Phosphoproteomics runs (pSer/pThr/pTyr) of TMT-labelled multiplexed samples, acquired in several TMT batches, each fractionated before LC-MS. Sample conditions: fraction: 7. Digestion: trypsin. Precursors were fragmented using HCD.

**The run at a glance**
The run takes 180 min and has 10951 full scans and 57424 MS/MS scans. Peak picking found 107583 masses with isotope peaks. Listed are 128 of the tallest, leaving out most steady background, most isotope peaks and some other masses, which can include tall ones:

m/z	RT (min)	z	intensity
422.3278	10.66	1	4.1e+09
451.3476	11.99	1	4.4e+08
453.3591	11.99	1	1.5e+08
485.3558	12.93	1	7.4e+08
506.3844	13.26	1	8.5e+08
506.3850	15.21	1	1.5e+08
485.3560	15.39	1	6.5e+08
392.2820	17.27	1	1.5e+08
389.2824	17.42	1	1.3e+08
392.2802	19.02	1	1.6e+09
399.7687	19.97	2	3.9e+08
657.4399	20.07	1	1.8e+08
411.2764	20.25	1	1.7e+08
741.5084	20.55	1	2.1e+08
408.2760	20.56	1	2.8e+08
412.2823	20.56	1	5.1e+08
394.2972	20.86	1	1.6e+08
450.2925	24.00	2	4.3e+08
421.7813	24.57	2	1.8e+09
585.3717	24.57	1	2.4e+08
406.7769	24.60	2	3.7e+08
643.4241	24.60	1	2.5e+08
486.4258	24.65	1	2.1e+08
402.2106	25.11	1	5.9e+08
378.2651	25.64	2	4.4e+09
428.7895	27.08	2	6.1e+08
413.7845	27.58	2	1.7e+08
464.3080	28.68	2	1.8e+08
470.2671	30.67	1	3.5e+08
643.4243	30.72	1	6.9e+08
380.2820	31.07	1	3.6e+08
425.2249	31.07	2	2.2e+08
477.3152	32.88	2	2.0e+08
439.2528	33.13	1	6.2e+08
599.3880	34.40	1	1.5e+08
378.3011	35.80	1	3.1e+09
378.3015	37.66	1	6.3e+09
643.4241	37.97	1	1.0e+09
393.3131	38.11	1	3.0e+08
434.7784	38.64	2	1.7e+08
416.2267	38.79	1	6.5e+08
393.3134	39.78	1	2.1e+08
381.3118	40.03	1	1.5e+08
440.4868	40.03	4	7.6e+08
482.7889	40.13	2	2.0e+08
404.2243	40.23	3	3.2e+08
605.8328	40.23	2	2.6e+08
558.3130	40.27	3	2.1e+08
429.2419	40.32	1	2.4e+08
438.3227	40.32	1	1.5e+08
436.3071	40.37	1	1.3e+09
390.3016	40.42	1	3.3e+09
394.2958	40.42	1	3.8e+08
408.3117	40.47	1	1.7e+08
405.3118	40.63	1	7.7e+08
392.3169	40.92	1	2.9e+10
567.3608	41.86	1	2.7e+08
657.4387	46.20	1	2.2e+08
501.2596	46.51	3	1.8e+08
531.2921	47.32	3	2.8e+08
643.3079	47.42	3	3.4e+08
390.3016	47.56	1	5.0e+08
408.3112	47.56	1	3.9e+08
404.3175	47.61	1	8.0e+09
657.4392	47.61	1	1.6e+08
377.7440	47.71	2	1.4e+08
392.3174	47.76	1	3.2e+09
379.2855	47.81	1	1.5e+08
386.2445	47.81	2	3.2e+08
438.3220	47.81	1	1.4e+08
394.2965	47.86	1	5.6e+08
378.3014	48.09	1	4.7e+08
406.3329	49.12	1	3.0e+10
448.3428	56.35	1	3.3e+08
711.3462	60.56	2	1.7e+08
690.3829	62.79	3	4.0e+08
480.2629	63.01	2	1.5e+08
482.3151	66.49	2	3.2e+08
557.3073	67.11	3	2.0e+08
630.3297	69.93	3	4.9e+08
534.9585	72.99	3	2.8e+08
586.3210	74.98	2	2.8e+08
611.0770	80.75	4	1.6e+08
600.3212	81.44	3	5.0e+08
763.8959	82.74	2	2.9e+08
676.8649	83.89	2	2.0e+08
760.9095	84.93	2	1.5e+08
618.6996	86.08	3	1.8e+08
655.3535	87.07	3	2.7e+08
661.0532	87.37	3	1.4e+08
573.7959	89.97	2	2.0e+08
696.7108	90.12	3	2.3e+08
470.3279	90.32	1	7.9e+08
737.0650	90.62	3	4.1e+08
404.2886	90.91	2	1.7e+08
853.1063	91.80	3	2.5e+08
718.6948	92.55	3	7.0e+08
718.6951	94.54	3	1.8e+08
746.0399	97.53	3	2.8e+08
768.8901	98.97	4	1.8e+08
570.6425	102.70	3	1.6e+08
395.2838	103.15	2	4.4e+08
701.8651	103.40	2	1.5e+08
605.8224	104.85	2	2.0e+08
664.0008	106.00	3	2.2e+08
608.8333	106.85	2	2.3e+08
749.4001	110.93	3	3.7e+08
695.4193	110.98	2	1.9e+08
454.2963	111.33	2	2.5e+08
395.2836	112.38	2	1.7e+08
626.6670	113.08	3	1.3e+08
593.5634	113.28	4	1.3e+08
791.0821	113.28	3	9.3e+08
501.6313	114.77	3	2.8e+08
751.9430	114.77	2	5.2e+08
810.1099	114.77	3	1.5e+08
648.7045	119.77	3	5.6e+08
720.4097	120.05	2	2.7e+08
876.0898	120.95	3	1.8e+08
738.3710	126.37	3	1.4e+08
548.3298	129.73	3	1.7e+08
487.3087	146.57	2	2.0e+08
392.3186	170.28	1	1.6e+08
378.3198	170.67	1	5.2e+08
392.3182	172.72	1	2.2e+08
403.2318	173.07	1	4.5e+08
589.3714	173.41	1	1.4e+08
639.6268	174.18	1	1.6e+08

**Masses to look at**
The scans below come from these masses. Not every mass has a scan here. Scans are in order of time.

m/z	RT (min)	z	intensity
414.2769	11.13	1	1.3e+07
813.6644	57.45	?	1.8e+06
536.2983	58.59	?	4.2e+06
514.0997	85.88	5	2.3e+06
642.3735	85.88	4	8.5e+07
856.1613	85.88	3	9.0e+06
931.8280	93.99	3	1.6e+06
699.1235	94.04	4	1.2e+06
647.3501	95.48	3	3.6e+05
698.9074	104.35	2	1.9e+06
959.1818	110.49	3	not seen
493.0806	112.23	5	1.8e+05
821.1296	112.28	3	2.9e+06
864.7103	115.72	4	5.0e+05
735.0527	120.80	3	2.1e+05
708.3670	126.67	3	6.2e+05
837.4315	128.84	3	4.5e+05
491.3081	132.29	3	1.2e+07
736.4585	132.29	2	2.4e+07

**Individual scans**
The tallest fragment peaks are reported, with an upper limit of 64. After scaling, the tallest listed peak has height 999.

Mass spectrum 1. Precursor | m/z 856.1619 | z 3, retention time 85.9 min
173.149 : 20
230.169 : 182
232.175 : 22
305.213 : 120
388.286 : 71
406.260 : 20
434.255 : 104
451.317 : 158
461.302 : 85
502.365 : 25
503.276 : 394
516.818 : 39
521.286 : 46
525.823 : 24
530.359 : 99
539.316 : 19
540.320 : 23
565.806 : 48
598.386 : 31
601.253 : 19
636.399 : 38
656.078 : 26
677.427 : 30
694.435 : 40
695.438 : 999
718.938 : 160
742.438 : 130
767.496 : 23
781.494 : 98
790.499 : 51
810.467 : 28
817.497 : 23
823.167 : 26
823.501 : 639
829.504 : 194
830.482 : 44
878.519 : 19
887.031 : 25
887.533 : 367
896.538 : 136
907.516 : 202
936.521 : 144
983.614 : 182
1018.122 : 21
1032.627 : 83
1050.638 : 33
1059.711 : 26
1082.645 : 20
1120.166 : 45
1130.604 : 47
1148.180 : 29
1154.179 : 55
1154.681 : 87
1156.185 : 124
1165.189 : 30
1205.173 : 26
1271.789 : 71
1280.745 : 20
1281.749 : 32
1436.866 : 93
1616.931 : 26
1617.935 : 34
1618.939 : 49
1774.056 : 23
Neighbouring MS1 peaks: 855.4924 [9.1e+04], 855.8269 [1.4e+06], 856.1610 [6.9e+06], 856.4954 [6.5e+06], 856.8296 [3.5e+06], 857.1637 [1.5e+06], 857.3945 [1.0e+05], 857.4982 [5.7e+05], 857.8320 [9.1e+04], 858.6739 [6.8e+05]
Ranked matches:
- [+304.2071]-ES[+79.9663]PK[+304.2071]PK[+304.2071]PDPFK[+304.2071] (99%)
Peak annotations: 305.213 = tag ion | 406.260 = a1 | 434.255 = b1 | 451.317 = y1 | 502.365 = internal-PK[+304.2071]-CO | 503.276 = b2-H3PO4 | 516.818 = b4-H3PO4++ | 530.359 = internal-PK[+304.2071] | 565.806 = b4++ | 598.386 = y2 | 601.253 = b2 | 656.078 = y9+++ | 677.427 = y3-H2O | 695.438 = y3 | 718.938 = y7++ | 742.438 = internal-PK[+304.2071]PD | 781.494 = b6-H3PO4++ | 810.467 = y4 | 823.501 = precursor-H3PO4+++ | 830.482 = b6++ | 887.533 = b8-H3PO4++ | 907.516 = y5 | 936.521 = b8++ | 983.614 = y9++ | 1018.122 = y10-H3PO4++ | 1032.627 = b4-H3PO4 | 1059.711 = internal-PK[+304.2071]PK[+304.2071] | 1130.604 = b4 | 1271.789 = internal-PK[+304.2071]PK[+304.2071]PD | 1436.866 = y7 | 1774.056 = b8-H3PO4

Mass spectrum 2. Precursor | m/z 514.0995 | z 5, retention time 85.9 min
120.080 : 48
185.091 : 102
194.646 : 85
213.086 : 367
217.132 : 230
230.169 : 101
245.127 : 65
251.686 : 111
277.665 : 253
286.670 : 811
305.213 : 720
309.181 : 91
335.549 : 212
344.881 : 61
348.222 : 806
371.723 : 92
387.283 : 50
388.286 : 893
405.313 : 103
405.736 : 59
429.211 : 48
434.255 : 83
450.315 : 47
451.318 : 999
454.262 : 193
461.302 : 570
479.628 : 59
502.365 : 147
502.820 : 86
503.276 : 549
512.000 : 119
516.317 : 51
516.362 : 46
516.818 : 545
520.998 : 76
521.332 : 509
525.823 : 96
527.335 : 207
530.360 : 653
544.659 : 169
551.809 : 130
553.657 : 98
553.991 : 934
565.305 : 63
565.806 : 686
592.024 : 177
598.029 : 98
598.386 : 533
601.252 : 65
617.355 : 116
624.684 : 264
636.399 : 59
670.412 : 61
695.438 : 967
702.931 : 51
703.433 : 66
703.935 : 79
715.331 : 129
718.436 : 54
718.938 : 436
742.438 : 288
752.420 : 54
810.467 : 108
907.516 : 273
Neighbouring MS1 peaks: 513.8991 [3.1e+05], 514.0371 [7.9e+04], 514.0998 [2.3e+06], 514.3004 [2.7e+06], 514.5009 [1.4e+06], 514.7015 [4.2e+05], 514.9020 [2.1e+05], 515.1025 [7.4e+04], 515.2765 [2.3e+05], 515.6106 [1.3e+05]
Same neutral mass as scan 1, at another charge and at about the same time. The peaks in common include that scan's b2, b4++, y1, y2, y3, y4, y5 and y7++.
Ranked matches:
- [+304.2071]-ES[+79.9663]PK[+304.2071]PK[+304.2071]PDPFK[+304.2071] (99%)
Peak annotations: 120.080 = imm(F) | 185.091 = internal-PD-CO | 213.086 = internal-PD | 217.132 = internal-PF-CO | 245.127 = internal-PF | 305.213 = tag ion | 348.222 = y3++ | 405.736 = y4++ | 434.255 = b1 | 451.318 = y1 | 454.262 = y5++ | 479.628 = y7+++ | 502.365 = internal-PK[+304.2071]-CO | 503.276 = b2-H3PO4 | 516.818 = b4-H3PO4++ | 530.360 = internal-PK[+304.2071] | 553.991 = b6+++ | 565.806 = b4++ | 598.386 = y2 | 601.252 = b2 | 624.684 = b8+++ | 670.412 = y6++ | 695.438 = y3 | 718.938 = y7++ | 742.438 = internal-PK[+304.2071]PD | 810.467 = y4 | 907.516 = y5

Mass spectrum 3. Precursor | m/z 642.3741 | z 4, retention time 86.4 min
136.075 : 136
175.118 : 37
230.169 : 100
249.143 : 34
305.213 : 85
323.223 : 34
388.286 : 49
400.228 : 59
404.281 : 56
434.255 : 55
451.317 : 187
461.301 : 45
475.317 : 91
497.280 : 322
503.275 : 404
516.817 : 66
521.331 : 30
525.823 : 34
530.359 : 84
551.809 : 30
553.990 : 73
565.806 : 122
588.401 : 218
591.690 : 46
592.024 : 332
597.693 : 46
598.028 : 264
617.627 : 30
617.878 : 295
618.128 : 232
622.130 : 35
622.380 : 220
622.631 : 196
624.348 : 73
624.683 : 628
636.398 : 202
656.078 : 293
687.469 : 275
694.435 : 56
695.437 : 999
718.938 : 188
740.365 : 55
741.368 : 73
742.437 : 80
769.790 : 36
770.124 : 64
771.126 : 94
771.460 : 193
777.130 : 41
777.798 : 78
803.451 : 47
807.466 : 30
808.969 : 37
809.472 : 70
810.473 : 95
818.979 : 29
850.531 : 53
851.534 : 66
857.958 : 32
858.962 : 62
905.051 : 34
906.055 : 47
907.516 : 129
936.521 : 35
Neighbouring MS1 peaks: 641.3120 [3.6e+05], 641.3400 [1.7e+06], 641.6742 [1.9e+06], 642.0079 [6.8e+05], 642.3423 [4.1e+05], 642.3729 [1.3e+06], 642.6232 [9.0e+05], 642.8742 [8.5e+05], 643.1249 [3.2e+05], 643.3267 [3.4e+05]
The same neutral mass as scan 1, at another charge. The peaks in common include scan 1's b1, b4++, b8++, y1, y3, y5, y7++ and y9+++.
Ranked matches:
- [+304.2071]-ES[+79.9663]PK[+304.2071]PK[+304.2071]PDPFK[+304.2071] (99%)
Peak annotations: 305.213 = tag ion | 434.255 = b1 | 451.317 = y1 | 503.275 = b2-H3PO4 | 516.817 = b4-H3PO4++ | 530.359 = internal-PK[+304.2071] | 553.990 = b6+++ | 565.806 = b4++ | 617.878 = precursor-H3PO4++++ | 618.128 = precursor-H3PO4++++ 13C | 624.683 = b8+++ | 656.078 = y9+++ | 695.437 = y3 | 718.938 = y7++ | 742.437 = internal-PK[+304.2071]PD | 907.516 = y5 | 936.521 = b8++

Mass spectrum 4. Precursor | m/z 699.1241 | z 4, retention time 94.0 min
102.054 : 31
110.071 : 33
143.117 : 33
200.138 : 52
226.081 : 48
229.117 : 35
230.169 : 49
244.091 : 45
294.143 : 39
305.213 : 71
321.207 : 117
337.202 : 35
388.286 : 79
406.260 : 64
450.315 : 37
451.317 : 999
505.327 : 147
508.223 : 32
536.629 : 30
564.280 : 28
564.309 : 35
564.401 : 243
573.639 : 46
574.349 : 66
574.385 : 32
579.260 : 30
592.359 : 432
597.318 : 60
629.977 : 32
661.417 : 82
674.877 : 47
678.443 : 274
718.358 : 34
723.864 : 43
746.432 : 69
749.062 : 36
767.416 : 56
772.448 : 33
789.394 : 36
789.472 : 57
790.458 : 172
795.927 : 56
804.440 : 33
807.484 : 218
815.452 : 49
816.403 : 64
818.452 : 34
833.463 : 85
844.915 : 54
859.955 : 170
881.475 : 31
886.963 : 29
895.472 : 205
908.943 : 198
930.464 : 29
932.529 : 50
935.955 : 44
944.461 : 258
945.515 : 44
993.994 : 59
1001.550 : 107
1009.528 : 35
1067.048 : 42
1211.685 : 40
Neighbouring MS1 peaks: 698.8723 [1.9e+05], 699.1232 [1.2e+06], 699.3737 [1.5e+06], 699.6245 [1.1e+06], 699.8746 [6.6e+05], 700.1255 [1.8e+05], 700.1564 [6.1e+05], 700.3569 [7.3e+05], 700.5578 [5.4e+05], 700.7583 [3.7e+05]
Ranked matches:
- [+304.2071]-TVSPGSVS[+79.9663]PIHGQGQAVENLK[+304.2071] (98%)
Peak annotations: 102.054 = imm(E) | 110.071 = imm(H) | 226.081 = internal-EN-H2O | 229.117 = internal-VE | 244.091 = internal-EN | 305.213 = tag ion | 406.260 = b1 | 451.317 = y1 | 505.327 = b2 | 564.401 = y2 | 574.349 = b3-H2O | 592.359 = b3 | 661.417 = y3-NH3 | 674.877 = b11-H3PO4++ | 678.443 = y3 | 723.864 = b11++ | 746.432 = b5 | 767.416 = b13-H3PO4++ | 789.472 = y4-H2O | 790.458 = y4-NH3 | 795.927 = b14-H3PO4++ | 807.484 = y4 | 815.452 = b6-H2O | 816.403 = b13++ | 833.463 = b6 | 844.915 = b14++ | 859.955 = b15-H3PO4++ | 895.472 = b16-H3PO4++ | 908.943 = b15++ | 932.529 = b7 | 935.955 = b16-NH3++ | 944.461 = b16++ | 993.994 = b17++ | 1001.550 = b8-H3PO4 | 1009.528 = b18-H3PO4++ | 1211.685 = b10-H3PO4

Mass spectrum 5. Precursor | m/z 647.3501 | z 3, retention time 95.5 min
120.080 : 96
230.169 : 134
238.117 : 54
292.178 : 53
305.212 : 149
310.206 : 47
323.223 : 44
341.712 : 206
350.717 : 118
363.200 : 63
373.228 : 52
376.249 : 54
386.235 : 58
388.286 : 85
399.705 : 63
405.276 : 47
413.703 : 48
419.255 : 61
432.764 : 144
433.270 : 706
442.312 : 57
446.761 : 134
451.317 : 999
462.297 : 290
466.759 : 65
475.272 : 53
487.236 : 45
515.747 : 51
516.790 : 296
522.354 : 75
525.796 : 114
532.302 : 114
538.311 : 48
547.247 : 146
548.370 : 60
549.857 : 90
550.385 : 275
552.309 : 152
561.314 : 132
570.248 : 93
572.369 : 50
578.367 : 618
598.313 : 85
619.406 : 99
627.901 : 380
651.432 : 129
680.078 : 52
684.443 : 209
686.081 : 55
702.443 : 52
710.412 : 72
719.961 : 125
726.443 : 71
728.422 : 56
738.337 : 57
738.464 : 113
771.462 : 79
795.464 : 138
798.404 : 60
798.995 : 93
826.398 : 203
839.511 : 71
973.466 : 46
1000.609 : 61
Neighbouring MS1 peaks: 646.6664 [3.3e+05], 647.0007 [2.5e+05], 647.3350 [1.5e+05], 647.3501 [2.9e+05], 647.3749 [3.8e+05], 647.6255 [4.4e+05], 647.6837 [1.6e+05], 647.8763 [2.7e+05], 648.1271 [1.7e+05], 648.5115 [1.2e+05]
Ranked matches:
- [+304.2071]-ASS[+79.9663]PVFGATSTVK[+304.2071] (90%)
- [+304.2071]-AS[+79.9663]SPVFGATSTVK[+304.2071] (10%)
Localization is not certain.
Peak annotations (first sequence): 120.080 = imm(F) | 305.212 = tag ion | 376.249 = b1 | 451.317 = y1 | 532.302 = b3-H3PO4 | 550.385 = y2 | 651.432 = y3 | 728.422 = b5-H3PO4 | 738.464 = y4 | 798.404 = a5 | 826.398 = b5 | 839.511 = y5 | 973.466 = b6

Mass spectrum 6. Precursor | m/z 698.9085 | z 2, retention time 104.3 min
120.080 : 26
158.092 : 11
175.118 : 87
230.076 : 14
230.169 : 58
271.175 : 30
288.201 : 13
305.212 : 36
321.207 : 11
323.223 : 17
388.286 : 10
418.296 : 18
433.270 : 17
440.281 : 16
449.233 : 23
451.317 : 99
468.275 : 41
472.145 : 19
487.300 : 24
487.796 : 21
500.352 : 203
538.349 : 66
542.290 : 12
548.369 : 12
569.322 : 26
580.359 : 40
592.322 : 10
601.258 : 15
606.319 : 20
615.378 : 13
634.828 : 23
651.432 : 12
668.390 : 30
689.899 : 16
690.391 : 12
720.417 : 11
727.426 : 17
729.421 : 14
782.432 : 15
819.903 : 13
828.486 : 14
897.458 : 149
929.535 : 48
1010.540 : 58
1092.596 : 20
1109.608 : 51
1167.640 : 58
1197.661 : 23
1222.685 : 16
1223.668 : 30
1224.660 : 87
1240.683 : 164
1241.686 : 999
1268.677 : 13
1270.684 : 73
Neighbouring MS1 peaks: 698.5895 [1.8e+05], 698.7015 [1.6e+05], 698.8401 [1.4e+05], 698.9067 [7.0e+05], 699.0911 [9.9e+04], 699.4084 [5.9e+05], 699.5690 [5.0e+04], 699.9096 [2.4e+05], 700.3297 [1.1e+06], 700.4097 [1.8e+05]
Ranked matches:
- [+304.2071]-YTVNDLVLR (99%)
Peak annotations: 158.092 = y1-NH3 | 175.118 = y1 | 271.175 = y2-NH3 | 288.201 = y2 | 305.212 = tag ion | 440.281 = a1 | 468.275 = b1 | 500.352 = y4 | 569.322 = b2 | 615.378 = y5 | 668.390 = b3 | 689.899 = precursor-H2O++ | 690.391 = precursor-NH3++ | 729.421 = y6 | 782.432 = b4 | 828.486 = y7 | 897.458 = b5 | 929.535 = y8 | 1010.540 = b6 | 1109.608 = b7 | 1222.685 = b8

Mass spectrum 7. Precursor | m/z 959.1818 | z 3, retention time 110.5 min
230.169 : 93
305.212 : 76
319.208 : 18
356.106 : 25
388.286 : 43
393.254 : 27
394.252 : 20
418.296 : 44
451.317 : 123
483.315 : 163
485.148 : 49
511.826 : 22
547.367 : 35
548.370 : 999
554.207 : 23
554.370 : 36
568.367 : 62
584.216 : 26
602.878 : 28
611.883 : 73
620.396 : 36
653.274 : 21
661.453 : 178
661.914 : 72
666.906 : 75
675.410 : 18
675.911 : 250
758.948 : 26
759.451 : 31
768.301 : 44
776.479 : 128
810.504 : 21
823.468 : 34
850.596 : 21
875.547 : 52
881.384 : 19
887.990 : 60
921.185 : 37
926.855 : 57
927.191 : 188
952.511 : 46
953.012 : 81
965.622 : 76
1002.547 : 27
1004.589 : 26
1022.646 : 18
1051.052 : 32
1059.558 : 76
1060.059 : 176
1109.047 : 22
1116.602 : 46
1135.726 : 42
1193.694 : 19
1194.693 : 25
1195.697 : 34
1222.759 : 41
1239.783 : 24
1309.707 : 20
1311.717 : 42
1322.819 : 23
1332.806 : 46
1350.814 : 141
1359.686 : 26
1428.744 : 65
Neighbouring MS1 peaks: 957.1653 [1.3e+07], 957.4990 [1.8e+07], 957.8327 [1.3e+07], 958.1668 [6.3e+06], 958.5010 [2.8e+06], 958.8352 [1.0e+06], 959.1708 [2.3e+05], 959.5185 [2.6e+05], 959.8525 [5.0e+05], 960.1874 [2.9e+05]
Ranked matches:
- [+304.2071]-LK[+304.2071]NGLSQPS[+79.9663]EEEVDIPK[+304.2071] (85%)
Peak annotations: 305.212 = tag ion | 418.296 = b1 | 451.317 = y1 | 548.370 = y2 | 602.878 = b6-NH3++ | 661.453 = y3 | 666.906 = b7-NH3++ | 759.451 = y4-NH3 | 776.479 = y4 | 850.596 = b2 | 875.547 = y5 | 1004.589 = y6 | 1116.602 = y7-NH3 | 1332.806 = b7-NH3 | 1428.744 = y10-H3PO4

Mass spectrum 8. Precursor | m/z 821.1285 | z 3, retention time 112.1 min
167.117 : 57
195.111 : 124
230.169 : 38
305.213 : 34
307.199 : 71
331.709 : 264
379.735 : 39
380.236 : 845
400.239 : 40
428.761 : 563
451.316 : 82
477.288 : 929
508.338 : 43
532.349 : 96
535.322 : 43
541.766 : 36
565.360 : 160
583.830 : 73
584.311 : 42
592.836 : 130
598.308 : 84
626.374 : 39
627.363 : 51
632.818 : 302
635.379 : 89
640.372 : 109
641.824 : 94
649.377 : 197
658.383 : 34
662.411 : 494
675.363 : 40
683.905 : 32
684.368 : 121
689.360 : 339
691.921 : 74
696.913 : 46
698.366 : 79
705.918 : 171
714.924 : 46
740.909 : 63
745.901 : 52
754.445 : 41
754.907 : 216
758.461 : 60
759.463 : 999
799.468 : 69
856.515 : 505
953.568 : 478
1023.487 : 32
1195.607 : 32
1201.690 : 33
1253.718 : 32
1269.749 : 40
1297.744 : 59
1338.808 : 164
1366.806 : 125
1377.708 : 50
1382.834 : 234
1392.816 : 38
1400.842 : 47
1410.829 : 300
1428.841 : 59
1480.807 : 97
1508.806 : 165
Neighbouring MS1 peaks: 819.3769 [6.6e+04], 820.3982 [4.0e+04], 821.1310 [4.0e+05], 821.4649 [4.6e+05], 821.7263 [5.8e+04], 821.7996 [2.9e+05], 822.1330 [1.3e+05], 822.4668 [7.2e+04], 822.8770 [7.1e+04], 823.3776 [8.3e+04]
Ranked matches:
- [+304.2071]-ARPTS[+79.9663]AGGLSLLPPPPGGK[+304.2071] (80%)
- [+304.2071]-ARPT[+79.9663]SAGGLSLLPPPPGGK[+304.2071] (20%)
Localization is not certain.
Peak annotations (first sequence): 167.117 = internal-PP-CO | 195.111 = internal-PP | 305.213 = tag ion | 331.709 = y4++ | 380.236 = y5++ | 400.239 = b5-H3PO4++ | 428.761 = y6++ | 451.316 = y1 | 477.288 = y7++ | 508.338 = y2 | 532.349 = b2 | 541.766 = b8++ | 565.360 = y3 | 592.836 = b10-H3PO4++ | 598.308 = b9++ | 632.818 = b10-H2O++ | 641.824 = b10++ | 649.377 = b11-H3PO4++ | 662.411 = y4 | 689.360 = b11-H2O++ | 698.366 = b11++ | 705.918 = b12-H3PO4++ | 745.901 = b12-H2O++ | 754.445 = b13-H3PO4++ | 754.907 = b12++ | 759.463 = y5 | 799.468 = b5-H3PO4 | 856.515 = y6 | 953.568 = y7 | 1195.607 = b9 | 1297.744 = b11-H3PO4 | 1377.708 = b11-H2O | 1410.829 = b12-H3PO4 | 1480.807 = a12 | 1508.806 = b12

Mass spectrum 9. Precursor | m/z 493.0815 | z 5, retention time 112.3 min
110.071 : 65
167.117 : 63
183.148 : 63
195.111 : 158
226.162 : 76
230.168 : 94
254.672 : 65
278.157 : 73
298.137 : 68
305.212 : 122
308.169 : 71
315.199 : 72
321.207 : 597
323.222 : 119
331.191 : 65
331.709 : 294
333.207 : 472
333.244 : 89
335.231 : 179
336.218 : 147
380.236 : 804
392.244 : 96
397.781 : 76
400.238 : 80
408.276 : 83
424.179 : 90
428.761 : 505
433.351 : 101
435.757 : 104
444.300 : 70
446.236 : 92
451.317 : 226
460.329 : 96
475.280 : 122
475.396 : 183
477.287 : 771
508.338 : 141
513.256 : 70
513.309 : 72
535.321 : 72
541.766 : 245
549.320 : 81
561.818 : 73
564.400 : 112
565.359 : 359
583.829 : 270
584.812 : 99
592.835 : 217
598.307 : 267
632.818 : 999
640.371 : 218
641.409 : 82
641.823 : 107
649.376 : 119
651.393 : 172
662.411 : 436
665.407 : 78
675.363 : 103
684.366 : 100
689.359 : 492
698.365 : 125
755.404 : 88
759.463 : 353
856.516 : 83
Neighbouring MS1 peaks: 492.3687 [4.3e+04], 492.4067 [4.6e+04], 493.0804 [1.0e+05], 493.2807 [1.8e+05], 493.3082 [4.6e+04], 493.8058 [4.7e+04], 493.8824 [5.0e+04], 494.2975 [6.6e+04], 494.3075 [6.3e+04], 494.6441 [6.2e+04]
Ranked matches:
- [+304.2071]-ARPTS[+79.9663]AGGLSLLPPPPGGK[+304.2071] (70%)
- [+304.2071]-ARPT[+79.9663]SAGGLSLLPPPPGGK[+304.2071] (25%)
Localization is not certain.
Peak annotations (first sequence): 167.117 = internal-PP-CO | 195.111 = internal-PP | 226.162 = y1++ | 254.672 = y2++ | 305.212 = tag ion | 331.709 = y4++ | 380.236 = y5++ | 400.238 = b5-H3PO4++ | 428.761 = y6++ | 435.757 = b6-H3PO4++ | 446.236 = internal-PPPPG | 451.317 = y1 | 477.287 = y7++ | 508.338 = y2 | 513.256 = b7++ | 541.766 = b8++ | 549.320 = b9-H3PO4++ | 565.359 = y3 | 592.835 = b10-H3PO4++ | 598.307 = b9++ | 632.818 = b10-H2O++ | 641.823 = b10++ | 649.376 = b11-H3PO4++ | 662.411 = y4 | 689.359 = b11-H2O++ | 698.365 = b11++ | 759.463 = y5 | 856.516 = y6

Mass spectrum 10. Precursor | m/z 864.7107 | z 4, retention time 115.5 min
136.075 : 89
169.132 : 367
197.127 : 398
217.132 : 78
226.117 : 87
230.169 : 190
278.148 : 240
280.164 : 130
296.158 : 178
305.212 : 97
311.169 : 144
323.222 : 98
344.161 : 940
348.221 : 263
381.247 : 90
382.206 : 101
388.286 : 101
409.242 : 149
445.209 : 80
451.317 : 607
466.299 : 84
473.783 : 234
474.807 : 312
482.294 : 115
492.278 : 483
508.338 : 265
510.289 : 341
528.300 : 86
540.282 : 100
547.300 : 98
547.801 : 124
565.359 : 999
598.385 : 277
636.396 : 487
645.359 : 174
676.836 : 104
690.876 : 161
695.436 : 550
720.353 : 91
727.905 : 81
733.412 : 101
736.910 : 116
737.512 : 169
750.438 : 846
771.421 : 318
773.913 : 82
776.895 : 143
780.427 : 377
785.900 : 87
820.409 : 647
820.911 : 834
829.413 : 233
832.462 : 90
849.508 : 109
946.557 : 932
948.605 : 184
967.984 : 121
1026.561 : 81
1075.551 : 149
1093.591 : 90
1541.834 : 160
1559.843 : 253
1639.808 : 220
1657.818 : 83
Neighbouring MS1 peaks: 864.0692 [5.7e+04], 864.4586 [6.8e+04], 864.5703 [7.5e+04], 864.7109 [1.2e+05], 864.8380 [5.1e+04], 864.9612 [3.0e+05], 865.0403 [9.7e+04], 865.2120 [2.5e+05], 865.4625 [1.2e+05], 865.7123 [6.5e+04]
Ranked matches:
- [+304.2071]-K[+304.2071]ES[+79.9663]SYSSLSPPTLTPVM[+15.9949]PVNAGGK[+304.2071] (35%)
- [+304.2071]-K[+304.2071]ESS[+79.9663]YSSLSPPTLTPVM[+15.9949]PVNAGGK[+304.2071] (30%)
- [+304.2071]-K[+304.2071]ESSYS[+79.9663]SLSPPTLTPVM[+15.9949]PVNAGGK[+304.2071] (20%)
- [+304.2071]-K[+304.2071]ESSYSS[+79.9663]LSPPTLTPVM[+15.9949]PVNAGGK[+304.2071] (10%)
Localization is not certain.
Peak annotations (first sequence): 136.075 = imm(Y) | 169.132 = internal-PV-CO | 197.127 = internal-PV | 278.148 = internal-PPT-H2O | 296.158 = internal-PPT | 305.212 = tag ion | 311.169 = internal-PVN | 344.161 = internal-PVM[+15.9949] | 382.206 = internal-PVNA | 409.242 = internal-PPTL | 445.209 = internal-TPVM[+15.9949] | 451.317 = y1 | 473.783 = y7++ | 508.338 = y2 | 510.289 = internal-PPTLT | 540.282 = internal-PVM[+15.9949]PV | 547.300 = y8++ | 547.801 = y8++ 13C | 565.359 = y3 | 636.396 = y4 | 645.359 = y10++ | 676.836 = b6-H2O++ | 720.353 = b7-H2O++ | 733.412 = y5-NH3 | 736.910 = b8-H3PO4++ | 737.512 = b1 | 750.438 = y5 | 776.895 = b8-H2O++ | 780.427 = b9-H3PO4++ | 785.900 = b8++ | 820.409 = b9-H2O++ | 820.911 = b9-H2O++ 13C | 829.413 = b9++ | 849.508 = y6 | 946.557 = y7 | 967.984 = b12-H2O++ | 1075.551 = b14-NH3++ | 1093.591 = y8 | 1559.843 = b9-H3PO4 | 1639.808 = b9-H2O | 1657.818 = b9

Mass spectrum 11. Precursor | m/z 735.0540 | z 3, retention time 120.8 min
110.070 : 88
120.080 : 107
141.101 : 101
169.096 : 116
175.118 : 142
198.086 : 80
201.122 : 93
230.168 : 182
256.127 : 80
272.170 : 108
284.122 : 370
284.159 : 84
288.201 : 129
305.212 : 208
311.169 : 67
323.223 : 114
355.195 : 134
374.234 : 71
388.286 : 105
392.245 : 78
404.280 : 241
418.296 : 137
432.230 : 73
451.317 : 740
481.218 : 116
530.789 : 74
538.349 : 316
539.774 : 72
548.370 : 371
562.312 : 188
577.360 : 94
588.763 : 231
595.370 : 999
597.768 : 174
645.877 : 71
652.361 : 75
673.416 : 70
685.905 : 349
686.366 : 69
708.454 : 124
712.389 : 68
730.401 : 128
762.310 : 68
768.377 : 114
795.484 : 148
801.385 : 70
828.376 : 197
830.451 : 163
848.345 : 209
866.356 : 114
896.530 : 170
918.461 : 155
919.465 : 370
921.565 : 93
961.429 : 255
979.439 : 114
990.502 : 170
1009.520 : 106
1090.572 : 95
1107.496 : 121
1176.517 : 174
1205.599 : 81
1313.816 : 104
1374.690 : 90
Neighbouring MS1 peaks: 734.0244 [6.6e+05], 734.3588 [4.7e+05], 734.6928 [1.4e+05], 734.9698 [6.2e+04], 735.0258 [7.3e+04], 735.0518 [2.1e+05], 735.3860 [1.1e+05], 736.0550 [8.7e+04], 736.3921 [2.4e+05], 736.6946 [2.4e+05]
Ranked matches:
- [+304.2071]-SYS[+79.9663]GSIQSLTSIGSK[+304.2071] (85%)
- [+304.2071]-SY[+79.9663]SGSIQSLTSIGSK[+304.2071] (10%)
Localization is not certain.
Peak annotations (first sequence): 305.212 = tag ion | 392.245 = b1 | 451.317 = y1 | 538.349 = y2 | 577.360 = y3-H2O | 595.370 = y3 | 708.454 = y4 | 768.377 = b5-H3PO4 | 795.484 = y5 | 848.345 = b5-H2O | 866.356 = b5 | 896.530 = y6 | 961.429 = b6-H2O | 979.439 = b6 | 1009.520 = b7-H3PO4 | 1107.496 = b7 | 1176.517 = b8-H2O

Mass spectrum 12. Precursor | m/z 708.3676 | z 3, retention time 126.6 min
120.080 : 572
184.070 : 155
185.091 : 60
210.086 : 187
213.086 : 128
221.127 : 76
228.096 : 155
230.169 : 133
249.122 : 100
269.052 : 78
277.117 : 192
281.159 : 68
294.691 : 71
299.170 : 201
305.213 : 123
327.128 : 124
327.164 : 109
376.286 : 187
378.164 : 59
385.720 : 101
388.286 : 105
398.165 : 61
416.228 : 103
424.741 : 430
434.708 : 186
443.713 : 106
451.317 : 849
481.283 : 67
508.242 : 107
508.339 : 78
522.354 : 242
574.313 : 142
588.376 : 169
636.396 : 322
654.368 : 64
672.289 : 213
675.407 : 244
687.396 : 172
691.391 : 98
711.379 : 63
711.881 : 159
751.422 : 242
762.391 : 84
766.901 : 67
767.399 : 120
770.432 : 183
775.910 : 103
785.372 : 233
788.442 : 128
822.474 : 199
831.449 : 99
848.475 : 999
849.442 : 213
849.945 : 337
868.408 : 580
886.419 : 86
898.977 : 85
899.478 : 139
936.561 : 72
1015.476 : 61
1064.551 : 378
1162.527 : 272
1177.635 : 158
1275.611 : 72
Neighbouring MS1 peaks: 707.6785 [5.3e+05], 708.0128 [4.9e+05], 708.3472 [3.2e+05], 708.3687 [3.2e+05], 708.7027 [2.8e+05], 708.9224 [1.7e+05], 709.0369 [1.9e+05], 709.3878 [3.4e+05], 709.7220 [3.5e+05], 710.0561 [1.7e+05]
Ranked matches:
- [+304.2071]-S[+79.9663]AELTFELPDNAK[+304.2071] (95%)
Peak annotations: 120.080 = imm(F) | 185.091 = internal-PD-CO | 213.086 = internal-PD | 221.127 = internal-TF-CO | 249.122 = internal-TF | 277.117 = internal-FE | 305.213 = tag ion | 327.128 = internal-PDN | 378.164 = internal-TFE | 398.165 = internal-PDNA | 416.228 = y5-NH3++ | 424.741 = y5++ | 451.317 = y1 | 481.283 = y6++ | 522.354 = y2 | 574.313 = b3-H3PO4 | 636.396 = y3 | 672.289 = b3 | 687.396 = b4-H3PO4 | 751.422 = y4 | 785.372 = b4 | 788.442 = b5-H3PO4 | 831.449 = y5-NH3 | 848.475 = y5 | 868.408 = b5-H2O | 886.419 = b5 | 1015.476 = b6-H2O | 1064.551 = b7-H3PO4 | 1162.527 = b7 | 1177.635 = b8-H3PO4 | 1275.611 = b8

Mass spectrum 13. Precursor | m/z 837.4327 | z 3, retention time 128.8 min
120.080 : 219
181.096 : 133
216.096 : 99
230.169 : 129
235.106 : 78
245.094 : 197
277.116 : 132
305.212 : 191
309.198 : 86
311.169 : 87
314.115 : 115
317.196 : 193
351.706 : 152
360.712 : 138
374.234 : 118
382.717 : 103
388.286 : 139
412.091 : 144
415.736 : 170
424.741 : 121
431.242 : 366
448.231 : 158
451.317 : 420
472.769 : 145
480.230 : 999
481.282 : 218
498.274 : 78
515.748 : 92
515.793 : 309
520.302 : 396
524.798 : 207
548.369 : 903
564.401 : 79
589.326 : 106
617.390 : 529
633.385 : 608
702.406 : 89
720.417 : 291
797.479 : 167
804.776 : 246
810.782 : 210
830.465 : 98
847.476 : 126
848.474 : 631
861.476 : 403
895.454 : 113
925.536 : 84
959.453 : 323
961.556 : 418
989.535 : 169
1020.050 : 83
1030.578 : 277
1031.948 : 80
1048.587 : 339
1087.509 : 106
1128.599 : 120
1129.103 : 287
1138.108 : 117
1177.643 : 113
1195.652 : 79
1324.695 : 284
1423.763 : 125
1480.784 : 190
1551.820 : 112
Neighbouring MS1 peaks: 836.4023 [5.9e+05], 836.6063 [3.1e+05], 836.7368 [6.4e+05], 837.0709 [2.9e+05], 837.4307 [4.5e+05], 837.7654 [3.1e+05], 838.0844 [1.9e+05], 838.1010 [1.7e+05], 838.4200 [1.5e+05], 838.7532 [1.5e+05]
Ranked matches:
- [+304.2071]-GSALSQLSFEVGAPM[+15.9949]S[+79.9663]PK[+304.2071] (99%)
Peak annotations: 120.080 = imm(F) | 216.096 = internal-SQ | 235.106 = internal-SF | 245.094 = internal-PM[+15.9949] | 277.116 = internal-FE | 305.212 = tag ion | 309.198 = y3-H3PO4++ | 382.717 = y4-H3PO4++ | 412.091 = internal-PM[+15.9949]S[+79.9663] | 431.242 = y5-H3PO4++ | 448.231 = y5-CH4SO++ | 451.317 = y1 | 480.230 = y5++ | 515.748 = y6++ | 520.302 = b3 | 548.369 = y2 | 617.390 = y3-H3PO4 | 633.385 = b4 | 702.406 = b5-H2O | 720.417 = b5 | 804.776 = precursor-H3PO4+++ | 830.465 = b6-H2O | 848.474 = b6 | 861.476 = y5-H3PO4 | 895.454 = y5-CH4SO | 959.453 = y5 | 961.556 = b7 | 989.535 = y7-H3PO4 | 1030.578 = b8-H2O | 1048.587 = b8 | 1087.509 = y7 | 1177.643 = b9-H2O | 1195.652 = b9 | 1324.695 = b10 | 1423.763 = b11 | 1480.784 = b12 | 1551.820 = b13

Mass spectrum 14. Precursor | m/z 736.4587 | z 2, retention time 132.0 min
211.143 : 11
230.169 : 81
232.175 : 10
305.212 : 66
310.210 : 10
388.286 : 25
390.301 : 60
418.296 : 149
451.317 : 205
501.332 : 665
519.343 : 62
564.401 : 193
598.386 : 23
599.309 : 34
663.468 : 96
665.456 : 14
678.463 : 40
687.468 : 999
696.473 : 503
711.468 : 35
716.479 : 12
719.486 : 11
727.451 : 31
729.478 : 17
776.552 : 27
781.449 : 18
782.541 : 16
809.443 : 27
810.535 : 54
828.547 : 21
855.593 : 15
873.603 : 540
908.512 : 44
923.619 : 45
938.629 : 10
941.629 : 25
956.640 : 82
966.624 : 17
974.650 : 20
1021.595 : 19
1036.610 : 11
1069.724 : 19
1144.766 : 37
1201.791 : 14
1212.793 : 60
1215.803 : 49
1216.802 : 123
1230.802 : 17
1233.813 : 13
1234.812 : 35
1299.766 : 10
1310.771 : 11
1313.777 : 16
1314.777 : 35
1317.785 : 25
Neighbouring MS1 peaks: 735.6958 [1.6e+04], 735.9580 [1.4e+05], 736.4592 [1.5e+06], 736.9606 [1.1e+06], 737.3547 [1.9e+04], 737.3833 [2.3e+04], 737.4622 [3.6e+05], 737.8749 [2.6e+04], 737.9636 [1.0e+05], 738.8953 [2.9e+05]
Ranked matches:
- [+304.2071]-LT[+79.9663]PLVLK[+304.2071] (99%)
Peak annotations: 211.143 = internal-PL | 305.212 = tag ion | 310.210 = internal-PLV | 390.301 = a1 | 418.296 = b1 | 451.317 = y1 | 501.332 = b2-H3PO4 | 564.401 = y2 | 598.386 = b3-H3PO4 | 599.309 = b2 | 663.468 = y3 | 687.468 = precursor-H3PO4++ | 711.468 = b4-H3PO4 | 727.451 = precursor-H2O++ | 776.552 = y4 | 781.449 = a4 | 809.443 = b4 | 810.535 = b5-H3PO4 | 873.603 = y5 | 908.512 = b5 | 923.619 = b6-H3PO4 | 956.640 = y6-H3PO4 | 1021.595 = b6 | 1036.610 = y6-H2O

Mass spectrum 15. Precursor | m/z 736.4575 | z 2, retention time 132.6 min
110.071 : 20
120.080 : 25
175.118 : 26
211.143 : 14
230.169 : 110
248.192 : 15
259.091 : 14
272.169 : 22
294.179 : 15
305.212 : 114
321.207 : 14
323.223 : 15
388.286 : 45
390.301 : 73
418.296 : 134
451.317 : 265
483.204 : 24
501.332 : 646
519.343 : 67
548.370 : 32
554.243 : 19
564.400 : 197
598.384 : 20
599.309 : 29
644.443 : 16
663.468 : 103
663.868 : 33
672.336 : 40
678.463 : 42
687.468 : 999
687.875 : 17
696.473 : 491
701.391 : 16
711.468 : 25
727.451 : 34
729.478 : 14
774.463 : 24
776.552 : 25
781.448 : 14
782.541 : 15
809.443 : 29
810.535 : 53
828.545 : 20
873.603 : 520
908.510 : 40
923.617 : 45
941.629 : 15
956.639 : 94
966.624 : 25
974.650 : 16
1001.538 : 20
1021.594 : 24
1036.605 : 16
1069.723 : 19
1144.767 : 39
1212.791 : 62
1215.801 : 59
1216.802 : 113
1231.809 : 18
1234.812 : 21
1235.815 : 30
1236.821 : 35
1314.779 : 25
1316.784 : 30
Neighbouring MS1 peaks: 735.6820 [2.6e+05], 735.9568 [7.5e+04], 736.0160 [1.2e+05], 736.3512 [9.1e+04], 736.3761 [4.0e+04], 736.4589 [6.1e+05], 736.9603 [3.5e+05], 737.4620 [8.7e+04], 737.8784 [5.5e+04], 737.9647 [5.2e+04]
Same precursor as scan 14. The peaks in common include that scan's b4, b5, b6, y1, y2, y3, y4 and y5.
Ranked matches:
- [+304.2071]-LT[+79.9663]PLVLK[+304.2071] (99%)
Peak annotations: 211.143 = internal-PL | 305.212 = tag ion | 390.301 = a1 | 418.296 = b1 | 451.317 = y1 | 501.332 = b2-H3PO4 | 564.400 = y2 | 598.384 = b3-H3PO4 | 599.309 = b2 | 663.468 = y3 | 687.468 = precursor-H3PO4++ | 711.468 = b4-H3PO4 | 727.451 = precursor-H2O++ | 776.552 = y4 | 781.448 = a4 | 809.443 = b4 | 810.535 = b5-H3PO4 | 873.603 = y5 | 908.510 = b5 | 923.617 = b6-H3PO4 | 956.639 = y6-H3PO4 | 1021.594 = b6 | 1036.605 = y6-H2O

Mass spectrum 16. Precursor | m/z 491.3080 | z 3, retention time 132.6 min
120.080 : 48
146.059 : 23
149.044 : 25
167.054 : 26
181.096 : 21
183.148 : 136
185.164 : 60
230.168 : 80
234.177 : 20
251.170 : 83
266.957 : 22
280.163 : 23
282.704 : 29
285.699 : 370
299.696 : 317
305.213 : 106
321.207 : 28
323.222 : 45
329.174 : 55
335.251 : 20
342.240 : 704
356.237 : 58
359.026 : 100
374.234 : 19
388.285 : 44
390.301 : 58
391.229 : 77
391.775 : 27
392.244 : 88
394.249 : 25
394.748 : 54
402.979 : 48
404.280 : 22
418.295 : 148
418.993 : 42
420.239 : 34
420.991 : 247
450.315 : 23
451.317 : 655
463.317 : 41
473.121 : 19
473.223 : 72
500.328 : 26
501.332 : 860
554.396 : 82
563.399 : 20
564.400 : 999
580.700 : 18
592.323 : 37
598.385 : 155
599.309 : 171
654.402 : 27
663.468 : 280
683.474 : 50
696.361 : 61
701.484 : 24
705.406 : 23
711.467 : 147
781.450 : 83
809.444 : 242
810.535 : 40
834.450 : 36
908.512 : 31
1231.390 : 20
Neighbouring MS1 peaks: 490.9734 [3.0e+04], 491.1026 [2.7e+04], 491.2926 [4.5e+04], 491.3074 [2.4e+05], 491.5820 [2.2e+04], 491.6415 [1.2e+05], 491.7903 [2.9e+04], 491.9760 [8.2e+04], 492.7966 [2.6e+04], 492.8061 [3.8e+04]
The same neutral mass as scan 14, in a different charge state. Shared peaks include scan 14's b1, b2, b4, b5, y1, y2 and y3.
Ranked matches:
- [+304.2071]-LT[+79.9663]PLVLK[+304.2071] (99%)
Peak annotations: 282.704 = y2++ | 305.213 = tag ion | 390.301 = a1 | 418.295 = b1 | 451.317 = y1 | 501.332 = b2-H3PO4 | 564.400 = y2 | 598.385 = b3-H3PO4 | 599.309 = b2 | 663.468 = y3 | 696.361 = b3 | 711.467 = b4-H3PO4 | 781.450 = a4 | 809.444 = b4 | 810.535 = b5-H3PO4 | 908.512 = b5

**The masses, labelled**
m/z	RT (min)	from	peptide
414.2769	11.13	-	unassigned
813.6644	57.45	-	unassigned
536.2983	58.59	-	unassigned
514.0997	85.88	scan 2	[+304.2071]-ES[+79.9663]PK[+304.2071]PK[+304.2071]PDPFK[+304.2071]
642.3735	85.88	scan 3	[+304.2071]-ES[+79.9663]PK[+304.2071]PK[+304.2071]PDPFK[+304.2071]
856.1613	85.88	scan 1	[+304.2071]-ES[+79.9663]PK[+304.2071]PK[+304.2071]PDPFK[+304.2071]
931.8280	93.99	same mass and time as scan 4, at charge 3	[+304.2071]-TVSPGSVS[+79.9663]PIHGQGQAVENLK[+304.2071]
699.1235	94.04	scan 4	[+304.2071]-TVSPGSVS[+79.9663]PIHGQGQAVENLK[+304.2071]
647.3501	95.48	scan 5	[+304.2071]-ASS[+79.9663]PVFGATSTVK[+304.2071] (site uncertain)
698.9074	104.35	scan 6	[+304.2071]-YTVNDLVLR
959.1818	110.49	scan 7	[+304.2071]-LK[+304.2071]NGLSQPS[+79.9663]EEEVDIPK[+304.2071]
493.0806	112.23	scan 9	[+304.2071]-ARPTS[+79.9663]AGGLSLLPPPPGGK[+304.2071] (site uncertain)
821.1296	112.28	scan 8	[+304.2071]-ARPTS[+79.9663]AGGLSLLPPPPGGK[+304.2071] (site uncertain)
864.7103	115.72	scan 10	[+304.2071]-K[+304.2071]ES[+79.9663]SYSSLSPPTLTPVM[+15.9949]PVNAGGK[+304.2071] (site uncertain)
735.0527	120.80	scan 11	[+304.2071]-SYS[+79.9663]GSIQSLTSIGSK[+304.2071] (site uncertain)
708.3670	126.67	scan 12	[+304.2071]-S[+79.9663]AELTFELPDNAK[+304.2071]
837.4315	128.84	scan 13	[+304.2071]-GSALSQLSFEVGAPM[+15.9949]S[+79.9663]PK[+304.2071]
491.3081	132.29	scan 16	[+304.2071]-LT[+79.9663]PLVLK[+304.2071]
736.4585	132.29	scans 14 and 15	[+304.2071]-LT[+79.9663]PLVLK[+304.2071]